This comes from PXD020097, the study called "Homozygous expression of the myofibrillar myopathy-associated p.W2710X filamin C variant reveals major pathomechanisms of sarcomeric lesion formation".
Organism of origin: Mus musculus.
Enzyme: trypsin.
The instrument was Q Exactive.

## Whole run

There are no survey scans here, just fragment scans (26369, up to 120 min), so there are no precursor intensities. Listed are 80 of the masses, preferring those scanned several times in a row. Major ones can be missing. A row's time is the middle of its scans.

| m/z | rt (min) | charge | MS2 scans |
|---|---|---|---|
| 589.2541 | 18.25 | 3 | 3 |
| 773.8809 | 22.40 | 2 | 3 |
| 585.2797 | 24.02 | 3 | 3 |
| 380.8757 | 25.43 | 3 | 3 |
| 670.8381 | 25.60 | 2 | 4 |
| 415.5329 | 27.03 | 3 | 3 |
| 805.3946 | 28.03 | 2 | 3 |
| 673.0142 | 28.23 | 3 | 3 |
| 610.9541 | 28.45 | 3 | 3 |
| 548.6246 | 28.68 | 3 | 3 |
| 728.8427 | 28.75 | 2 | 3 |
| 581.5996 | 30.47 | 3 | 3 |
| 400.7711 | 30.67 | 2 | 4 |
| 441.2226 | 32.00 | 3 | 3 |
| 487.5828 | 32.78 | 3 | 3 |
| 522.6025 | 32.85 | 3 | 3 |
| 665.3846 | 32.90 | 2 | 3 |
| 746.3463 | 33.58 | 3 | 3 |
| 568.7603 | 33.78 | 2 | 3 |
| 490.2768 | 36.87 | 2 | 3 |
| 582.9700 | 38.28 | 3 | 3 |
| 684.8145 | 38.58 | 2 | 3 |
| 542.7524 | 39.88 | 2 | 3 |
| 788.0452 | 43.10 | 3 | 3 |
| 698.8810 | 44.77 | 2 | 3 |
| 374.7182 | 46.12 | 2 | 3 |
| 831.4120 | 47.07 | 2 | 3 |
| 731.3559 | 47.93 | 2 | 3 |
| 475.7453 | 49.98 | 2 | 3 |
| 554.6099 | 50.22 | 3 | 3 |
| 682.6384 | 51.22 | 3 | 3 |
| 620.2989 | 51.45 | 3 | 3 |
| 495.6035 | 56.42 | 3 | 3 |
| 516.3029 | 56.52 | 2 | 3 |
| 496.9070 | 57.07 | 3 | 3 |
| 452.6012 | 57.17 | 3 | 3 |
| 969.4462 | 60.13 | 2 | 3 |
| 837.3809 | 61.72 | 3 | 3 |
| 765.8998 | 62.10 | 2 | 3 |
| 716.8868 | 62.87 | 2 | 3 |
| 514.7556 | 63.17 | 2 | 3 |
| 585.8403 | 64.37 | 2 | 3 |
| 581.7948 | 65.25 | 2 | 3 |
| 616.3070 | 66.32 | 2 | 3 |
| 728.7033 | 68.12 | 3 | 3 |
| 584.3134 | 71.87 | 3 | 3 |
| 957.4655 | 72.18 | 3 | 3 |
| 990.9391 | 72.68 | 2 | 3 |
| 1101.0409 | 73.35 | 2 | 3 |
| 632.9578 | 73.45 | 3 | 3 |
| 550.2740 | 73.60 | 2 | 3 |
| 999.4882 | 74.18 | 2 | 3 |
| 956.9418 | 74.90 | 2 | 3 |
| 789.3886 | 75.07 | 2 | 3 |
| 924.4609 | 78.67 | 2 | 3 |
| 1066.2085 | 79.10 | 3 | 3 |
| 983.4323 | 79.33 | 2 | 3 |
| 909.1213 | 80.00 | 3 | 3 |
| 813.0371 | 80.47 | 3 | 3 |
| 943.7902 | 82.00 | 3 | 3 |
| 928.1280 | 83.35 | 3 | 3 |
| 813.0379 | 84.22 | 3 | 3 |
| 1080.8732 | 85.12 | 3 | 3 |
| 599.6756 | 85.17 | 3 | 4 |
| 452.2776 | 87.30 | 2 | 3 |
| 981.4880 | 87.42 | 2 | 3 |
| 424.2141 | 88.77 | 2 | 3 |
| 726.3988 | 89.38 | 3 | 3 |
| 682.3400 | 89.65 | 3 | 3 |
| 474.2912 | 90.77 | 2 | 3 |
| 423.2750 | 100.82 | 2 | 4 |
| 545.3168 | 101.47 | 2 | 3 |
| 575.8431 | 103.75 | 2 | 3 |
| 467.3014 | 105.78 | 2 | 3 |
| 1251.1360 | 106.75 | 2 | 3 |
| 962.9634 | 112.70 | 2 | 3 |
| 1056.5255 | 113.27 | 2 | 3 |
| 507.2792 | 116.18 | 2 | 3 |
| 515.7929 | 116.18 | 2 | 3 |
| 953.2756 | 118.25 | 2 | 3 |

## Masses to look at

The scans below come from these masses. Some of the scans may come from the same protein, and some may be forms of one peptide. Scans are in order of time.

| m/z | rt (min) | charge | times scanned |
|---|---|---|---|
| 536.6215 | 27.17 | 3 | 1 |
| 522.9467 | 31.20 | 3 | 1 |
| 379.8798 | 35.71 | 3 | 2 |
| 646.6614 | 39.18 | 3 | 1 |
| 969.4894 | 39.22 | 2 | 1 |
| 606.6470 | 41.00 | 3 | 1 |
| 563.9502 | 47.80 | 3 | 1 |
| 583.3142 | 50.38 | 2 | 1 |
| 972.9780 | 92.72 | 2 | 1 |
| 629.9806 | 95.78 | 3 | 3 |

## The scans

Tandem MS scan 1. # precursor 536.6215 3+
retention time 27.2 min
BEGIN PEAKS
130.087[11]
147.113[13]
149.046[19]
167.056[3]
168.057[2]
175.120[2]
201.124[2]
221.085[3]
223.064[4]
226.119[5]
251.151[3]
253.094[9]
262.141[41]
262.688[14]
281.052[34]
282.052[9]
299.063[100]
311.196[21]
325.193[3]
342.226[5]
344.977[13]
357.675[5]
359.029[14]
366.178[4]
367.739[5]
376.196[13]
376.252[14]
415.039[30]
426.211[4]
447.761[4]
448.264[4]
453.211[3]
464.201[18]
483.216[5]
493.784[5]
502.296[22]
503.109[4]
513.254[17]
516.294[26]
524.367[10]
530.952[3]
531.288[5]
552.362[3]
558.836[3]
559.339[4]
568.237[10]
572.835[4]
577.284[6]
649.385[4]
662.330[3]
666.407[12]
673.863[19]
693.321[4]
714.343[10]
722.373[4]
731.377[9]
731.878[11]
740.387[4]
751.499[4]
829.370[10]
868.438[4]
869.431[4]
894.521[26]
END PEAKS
Assigned peaks: {"147.113": "y1 +K", "262.141": "y2 +D", "464.201": "y4 +SD", "577.284": "y5 +L", "714.343": "y6 +H", "357.675": "y6^2", "829.370": "y7 +D", "342.226": "b2 +(+57.02)-RK", "552.362": "b4 +PL", "666.407": "b5 +N", "894.521": "b7 +ID", "447.761": "b7^2", "516.294": "b8^2 +H", "572.835": "b9^2 +L", "673.863": "b11^2 +SD", "731.377": "b12^2 +D", "130.087": "y1-NH3", "649.385": "b5-NH3", "722.373": "b12-H2O^2", "524.367": "a4", "530.952": "precursor-NH3^3", "366.178": "int. IDH", "453.211": "int. DHLS", "448.264": "b7^2 13C", "531.288": "precursor-NH3^3 13C", "731.878": "b12^2 13C"}
Suggested sequence: (+57.02)-RKPLNIDHLSDDK (confidence 60%); else RK(+57.02)PLNIDHLSDDK (confidence 10%)
Protein: Troponin T, fast skeletal muscle (Tnnt3, Q9QZ47), if the peptide is right

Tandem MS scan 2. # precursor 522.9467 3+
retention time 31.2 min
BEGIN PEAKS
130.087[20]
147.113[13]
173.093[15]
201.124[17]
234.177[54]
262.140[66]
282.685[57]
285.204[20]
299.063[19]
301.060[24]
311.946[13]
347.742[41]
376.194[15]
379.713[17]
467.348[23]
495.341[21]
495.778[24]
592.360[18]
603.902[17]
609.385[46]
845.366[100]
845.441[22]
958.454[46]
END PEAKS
Assigned peaks: {"147.113": "y1 +K", "262.140": "y2 +D", "845.366": "y7", "958.454": "y8 +I", "285.204": "b2 +RK", "495.341": "b4 +PL", "609.385": "b5 +N", "495.778": "b8^2 +IDH(+15.99)", "130.087": "y1-NH3", "592.360": "b5-NH3", "467.348": "a4", "201.124": "int. LS"}
Suggested sequence: RKPLNIDH(+15.99)LSDDK (confidence 75%)
Protein: Troponin T, fast skeletal muscle (Tnnt3, Q9QZ47), if the peptide is right

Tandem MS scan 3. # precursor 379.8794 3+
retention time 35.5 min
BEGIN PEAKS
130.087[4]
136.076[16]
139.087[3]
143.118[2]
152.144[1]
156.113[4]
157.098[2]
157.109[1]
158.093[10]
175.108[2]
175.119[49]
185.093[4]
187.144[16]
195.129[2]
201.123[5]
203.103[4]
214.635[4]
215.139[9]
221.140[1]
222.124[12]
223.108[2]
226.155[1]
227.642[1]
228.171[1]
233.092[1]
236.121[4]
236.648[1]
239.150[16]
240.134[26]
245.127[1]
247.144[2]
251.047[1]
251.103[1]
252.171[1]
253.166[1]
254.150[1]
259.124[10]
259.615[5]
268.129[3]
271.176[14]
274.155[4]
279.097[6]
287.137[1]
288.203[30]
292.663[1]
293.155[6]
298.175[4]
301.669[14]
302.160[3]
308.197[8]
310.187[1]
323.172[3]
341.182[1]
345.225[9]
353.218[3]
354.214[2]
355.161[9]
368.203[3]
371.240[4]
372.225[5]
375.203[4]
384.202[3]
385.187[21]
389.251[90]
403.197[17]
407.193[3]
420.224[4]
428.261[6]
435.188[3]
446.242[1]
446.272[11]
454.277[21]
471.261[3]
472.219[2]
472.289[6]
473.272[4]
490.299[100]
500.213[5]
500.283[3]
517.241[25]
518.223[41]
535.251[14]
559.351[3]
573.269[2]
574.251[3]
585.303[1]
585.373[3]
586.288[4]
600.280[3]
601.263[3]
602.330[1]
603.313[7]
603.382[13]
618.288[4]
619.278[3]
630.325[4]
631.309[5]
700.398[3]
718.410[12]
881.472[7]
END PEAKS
Assigned peaks: {"175.119": "y1 +R", "288.203": "y2 +L", "389.251": "y3 +T", "195.129": "y3^2", "490.299": "y4 +T", "603.382": "y5 +I", "718.410": "y6 +D", "881.472": "y7 +Y", "420.224": "b3 +QKY", "535.251": "b4 +D", "268.129": "b4^2", "157.109": "y1-H2O", "158.093": "y1-NH3", "271.176": "y2-NH3", "371.240": "y3-H2O", "372.225": "y3-NH3", "472.289": "y4-H2O", "473.272": "y4-NH3", "236.648": "y4-H2O^2", "585.373": "y5-H2O", "700.398": "y6-H2O", "239.150": "b2-H2O", "240.134": "b2-NH3", "403.197": "b3-NH3", "517.241": "b4-H2O", "518.223": "b4-NH3", "259.124": "b4-H2O^2", "259.615": "b4-NH3^2", "630.325": "b5-H2O", "631.309": "b5-NH3", "175.108": "int. TT-CO", "185.093": "int. TT-H2O", "187.144": "int. IT-CO", "203.103": "int. TT", "215.139": "int. IT", "251.103": "int. YD-CO", "279.097": "int. YD", "407.193": "int. KYD", "136.076": "imm Y"}
Suggested sequence: QKYDITTLR (confidence 99%)
Protein: Troponin T, fast skeletal muscle (Tnnt3, Q9QZ47)

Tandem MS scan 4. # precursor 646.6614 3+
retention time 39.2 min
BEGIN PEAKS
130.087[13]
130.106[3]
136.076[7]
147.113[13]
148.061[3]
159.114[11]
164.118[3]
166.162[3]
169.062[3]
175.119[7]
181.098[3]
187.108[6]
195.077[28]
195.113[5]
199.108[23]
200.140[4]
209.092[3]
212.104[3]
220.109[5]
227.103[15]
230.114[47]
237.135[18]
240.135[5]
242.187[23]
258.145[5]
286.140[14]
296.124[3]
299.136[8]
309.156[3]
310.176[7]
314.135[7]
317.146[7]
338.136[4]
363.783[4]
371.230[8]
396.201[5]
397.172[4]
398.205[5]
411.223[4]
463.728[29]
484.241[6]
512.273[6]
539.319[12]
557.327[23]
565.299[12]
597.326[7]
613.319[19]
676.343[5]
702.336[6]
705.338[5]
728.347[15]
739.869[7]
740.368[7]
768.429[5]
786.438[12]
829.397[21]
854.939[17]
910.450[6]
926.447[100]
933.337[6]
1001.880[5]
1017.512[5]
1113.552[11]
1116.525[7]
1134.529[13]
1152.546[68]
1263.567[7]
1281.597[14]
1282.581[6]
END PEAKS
Assigned peaks: {"147.113": "y1 +K", "310.176": "y2 +Y", "411.223": "y3 +T", "512.273": "y4 +T", "613.319": "y5 +T", "728.347": "y6 +D", "829.397": "y7 +T", "926.447": "y8 +P", "463.728": "y8^2", "1152.546": "y10 +PE", "1281.597": "y11 +E", "705.338": "y12^2 +K", "854.939": "y15^2 +SVL", "230.114": "b2 +TQ", "317.146": "b3 +S", "786.438": "b7", "130.087": "y1-NH3", "1134.529": "y10-H2O", "1263.567": "y11-H2O", "910.450": "y16-NH3^2", "212.104": "b2-H2O", "299.136": "b3-H2O", "398.205": "b4-H2O", "768.429": "b7-H2O", "159.114": "int. SV-CO", "181.098": "int. PT-H2O", "187.108": "int. SV", "199.108": "int. PT", "209.092": "int. EP-H2O", "227.103": "int. EP", "240.135": "int. KE-H2O", "242.187": "int. LK", "258.145": "int. KE", "296.124": "int. PTD-H2O", "314.135": "int. PTD", "371.230": "int. LKE", "484.241": "int. KEPE", "136.076": "imm Y"}
Suggested sequence: TQSVLKEPEPTDTTTYK (confidence 99%)
Protein: NADH dehydrogenase [ubiquinone] flavoprotein 3, mitochondrial (Ndufv3, Q8BK30)

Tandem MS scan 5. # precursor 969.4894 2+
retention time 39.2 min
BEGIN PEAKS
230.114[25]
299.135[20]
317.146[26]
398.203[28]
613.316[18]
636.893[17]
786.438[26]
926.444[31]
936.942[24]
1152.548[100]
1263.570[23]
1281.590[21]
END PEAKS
The same neutral mass as scan 4, in a different charge state and at about the same time. The peaks in common include that scan's b2, b3, b7, y5, y8, y10 and y11.
Assigned peaks: {"613.316": "y5", "926.444": "y8 +PTD", "1152.548": "y10 +PE", "1281.590": "y11 +E", "230.114": "b2 +TQ", "317.146": "b3 +S", "786.438": "b7", "1263.570": "y11-H2O", "299.135": "b3-H2O", "398.203": "b4-H2O"}
Suggested sequence: TQSVLKEPEPTDTTTYK (confidence 90%)
Protein: NADH dehydrogenase [ubiquinone] flavoprotein 3, mitochondrial (Ndufv3, Q8BK30)

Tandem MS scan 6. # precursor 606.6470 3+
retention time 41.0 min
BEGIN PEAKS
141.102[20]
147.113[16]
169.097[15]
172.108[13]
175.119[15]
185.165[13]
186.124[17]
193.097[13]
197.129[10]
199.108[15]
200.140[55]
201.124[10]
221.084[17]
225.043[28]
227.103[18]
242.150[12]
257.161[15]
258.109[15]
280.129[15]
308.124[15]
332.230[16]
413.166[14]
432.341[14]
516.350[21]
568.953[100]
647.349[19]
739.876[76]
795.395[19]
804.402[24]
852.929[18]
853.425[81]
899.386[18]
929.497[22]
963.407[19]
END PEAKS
Assigned peaks: {"147.113": "y1 +K", "332.230": "y2 +K(+57.02)", "739.876": "y12^2", "804.402": "y13^2 +E", "852.929": "y14^2 +P", "568.953": "y14^3", "795.395": "y13-H2O^2", "413.166": "int. PEGE"}
Suggested sequence: IPEGEKVDFDDIQK(+57.02)K (confidence 10%); else IPEGEK(+57.02)VDFDDIQKK (confidence 5%); else IPEGE(+57.02)KVDFDDIQKK (confidence 5%); else IPEGEKVDFD(+57.02)DIQKK (confidence 5%)
Protein: Troponin T, fast skeletal muscle (Tnnt3, Q9QZ47), if the peptide is right

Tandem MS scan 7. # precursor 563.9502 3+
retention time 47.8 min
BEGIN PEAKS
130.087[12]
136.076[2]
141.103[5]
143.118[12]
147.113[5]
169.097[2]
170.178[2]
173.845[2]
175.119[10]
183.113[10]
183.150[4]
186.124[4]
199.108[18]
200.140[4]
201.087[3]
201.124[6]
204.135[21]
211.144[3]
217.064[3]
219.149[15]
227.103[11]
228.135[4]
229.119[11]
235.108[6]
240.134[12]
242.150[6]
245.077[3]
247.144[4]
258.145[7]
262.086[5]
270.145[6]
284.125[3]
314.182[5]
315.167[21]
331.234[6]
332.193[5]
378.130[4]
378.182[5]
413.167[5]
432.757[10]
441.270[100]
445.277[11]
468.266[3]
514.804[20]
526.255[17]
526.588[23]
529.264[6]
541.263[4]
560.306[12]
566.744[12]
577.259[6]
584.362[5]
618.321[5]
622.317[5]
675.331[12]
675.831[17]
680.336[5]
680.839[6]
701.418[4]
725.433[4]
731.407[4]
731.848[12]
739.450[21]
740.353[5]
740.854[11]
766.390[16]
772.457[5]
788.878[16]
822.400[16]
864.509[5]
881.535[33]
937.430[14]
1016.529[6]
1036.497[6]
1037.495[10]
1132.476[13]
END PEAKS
Assigned peaks: none
Suggested sequence: unassigned

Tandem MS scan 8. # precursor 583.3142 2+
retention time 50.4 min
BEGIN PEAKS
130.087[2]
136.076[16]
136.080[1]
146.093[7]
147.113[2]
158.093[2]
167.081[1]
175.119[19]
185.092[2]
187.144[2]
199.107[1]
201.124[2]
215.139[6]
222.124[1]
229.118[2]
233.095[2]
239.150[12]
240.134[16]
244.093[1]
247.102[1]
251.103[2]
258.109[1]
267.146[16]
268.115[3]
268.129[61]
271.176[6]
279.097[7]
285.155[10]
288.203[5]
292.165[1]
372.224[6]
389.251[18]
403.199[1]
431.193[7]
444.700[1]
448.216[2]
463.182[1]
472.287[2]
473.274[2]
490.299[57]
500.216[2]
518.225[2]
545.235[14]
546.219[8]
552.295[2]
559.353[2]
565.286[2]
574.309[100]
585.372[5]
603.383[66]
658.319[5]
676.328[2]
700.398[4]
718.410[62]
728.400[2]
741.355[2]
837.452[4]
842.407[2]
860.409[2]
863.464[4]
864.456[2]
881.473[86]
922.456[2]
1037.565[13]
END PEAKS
Compared with scan 3, the neutral mass is about 28.00 Da heavier. Recurring here: scan 3's y1, y2, y3, y4, y5, y6 and y7. Shifted by that mass: scan 3's b3 to 448.216.
Assigned peaks: {"175.119": "y1 +R", "288.203": "y2 +L", "389.251": "y3 +T", "490.299": "y4 +T", "603.383": "y5 +I", "718.410": "y6 +D", "881.473": "y7 +Y", "1037.565": "y8 +K(+27.99)", "285.155": "b2 +QK(+27.99)", "448.216": "b3 +Y", "676.328": "b5 +DI", "158.093": "y1-NH3", "271.176": "y2-NH3", "372.224": "y3-NH3", "472.287": "y4-H2O", "473.274": "y4-NH3", "585.372": "y5-H2O", "700.398": "y6-H2O", "863.464": "y7-H2O", "267.146": "b2-H2O", "268.129": "b2-NH3", "431.193": "b3-NH3", "545.235": "b4-H2O", "546.219": "b4-NH3", "658.319": "b5-H2O", "860.409": "b7-H2O", "574.309": "precursor-H2O^2", "187.144": "int. IT-CO", "201.124": "int. DI-CO", "215.139": "int. IT", "229.118": "int. DI", "251.103": "int. YD-CO", "279.097": "int. YD", "136.076": "imm Y"}
Suggested sequence: QK(+27.99)YDITTLR (confidence 90%)
Protein: Troponin T, fast skeletal muscle (Tnnt3, Q9QZ47)

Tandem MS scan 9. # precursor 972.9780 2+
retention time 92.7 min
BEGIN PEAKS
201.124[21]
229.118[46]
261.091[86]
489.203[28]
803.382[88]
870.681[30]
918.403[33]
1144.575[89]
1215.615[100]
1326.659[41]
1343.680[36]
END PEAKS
Assigned peaks: {"803.382": "y6", "918.403": "y7 +D", "1144.575": "y9 +LI", "1215.615": "y10 +A", "1343.680": "y11 +Q", "229.118": "b2 +DL", "489.203": "b4 +ME", "1326.659": "y11-NH3", "201.124": "a2", "261.091": "int. ME"}
Suggested sequence: DLMELQALIDSH(+57.02)FEAR (confidence 30%); else DLMELQALIDSHFE(+57.02)AR (confidence 5%)
Protein: Troponin T, fast skeletal muscle (Tnnt3, Q9QZ47), if the peptide is right

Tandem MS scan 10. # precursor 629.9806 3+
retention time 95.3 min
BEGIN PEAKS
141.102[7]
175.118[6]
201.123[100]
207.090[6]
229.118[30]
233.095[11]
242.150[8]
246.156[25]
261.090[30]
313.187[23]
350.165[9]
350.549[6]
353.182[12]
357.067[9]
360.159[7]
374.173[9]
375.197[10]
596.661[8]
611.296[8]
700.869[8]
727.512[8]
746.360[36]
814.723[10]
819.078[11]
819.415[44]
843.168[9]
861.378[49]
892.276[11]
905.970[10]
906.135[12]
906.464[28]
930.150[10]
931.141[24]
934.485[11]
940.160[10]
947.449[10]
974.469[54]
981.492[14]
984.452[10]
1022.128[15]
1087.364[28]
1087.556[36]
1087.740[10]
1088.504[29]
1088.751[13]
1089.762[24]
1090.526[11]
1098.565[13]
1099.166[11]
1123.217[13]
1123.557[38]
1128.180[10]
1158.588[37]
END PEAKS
Assigned peaks: {"175.118": "y1 +R", "246.156": "y2 +A", "375.197": "y3 +E", "746.360": "y6 +SHF", "861.378": "y7 +D", "974.469": "y8 +I", "1087.556": "y9 +L", "1158.588": "y10 +A", "229.118": "b2 +DL", "360.159": "b3 +M", "201.123": "a2", "313.187": "int. LQA", "374.173": "int. LME"}
Suggested sequence: DLMELQALIDSHFEAR (confidence 99%)
Protein: Troponin T, fast skeletal muscle (Tnnt3, Q9QZ47)

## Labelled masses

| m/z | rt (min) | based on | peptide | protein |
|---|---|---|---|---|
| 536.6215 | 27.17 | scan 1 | (+57.02)-RKPLNIDHLSDDK (uncertain) | Tnnt3, if the peptide is right |
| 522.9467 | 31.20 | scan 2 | RKPLNIDH(+15.99)LSDDK (uncertain) | Tnnt3, if the peptide is right |
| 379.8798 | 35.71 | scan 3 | QKYDITTLR | Tnnt3 |
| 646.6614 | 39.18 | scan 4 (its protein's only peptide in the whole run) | TQSVLKEPEPTDTTTYK | Ndufv3 (rests on one peptide) |
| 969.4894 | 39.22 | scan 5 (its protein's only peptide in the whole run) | TQSVLKEPEPTDTTTYK | Ndufv3 (rests on one peptide) |
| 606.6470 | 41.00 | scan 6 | IPEGEKVDFDDIQK(+57.02)K (only a guess) | Tnnt3, if the peptide is right |
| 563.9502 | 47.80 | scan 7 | unknown | - |
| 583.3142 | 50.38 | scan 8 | QK(+27.99)YDITTLR | Tnnt3 |
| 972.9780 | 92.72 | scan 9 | DLMELQALIDSH(+57.02)FEAR (only a guess) | Tnnt3, if the peptide is right |
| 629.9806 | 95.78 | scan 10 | DLMELQALIDSHFEAR | Tnnt3 |

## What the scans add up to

- Scans 3, 8 and 10: 2 peptides of Troponin T, fast skeletal muscle (Tnnt3, Q9QZ47). These scans cover residues 81-96 and 238-246 of its 272 residues. Scans 1, 2, 6 and 9 may belong here too.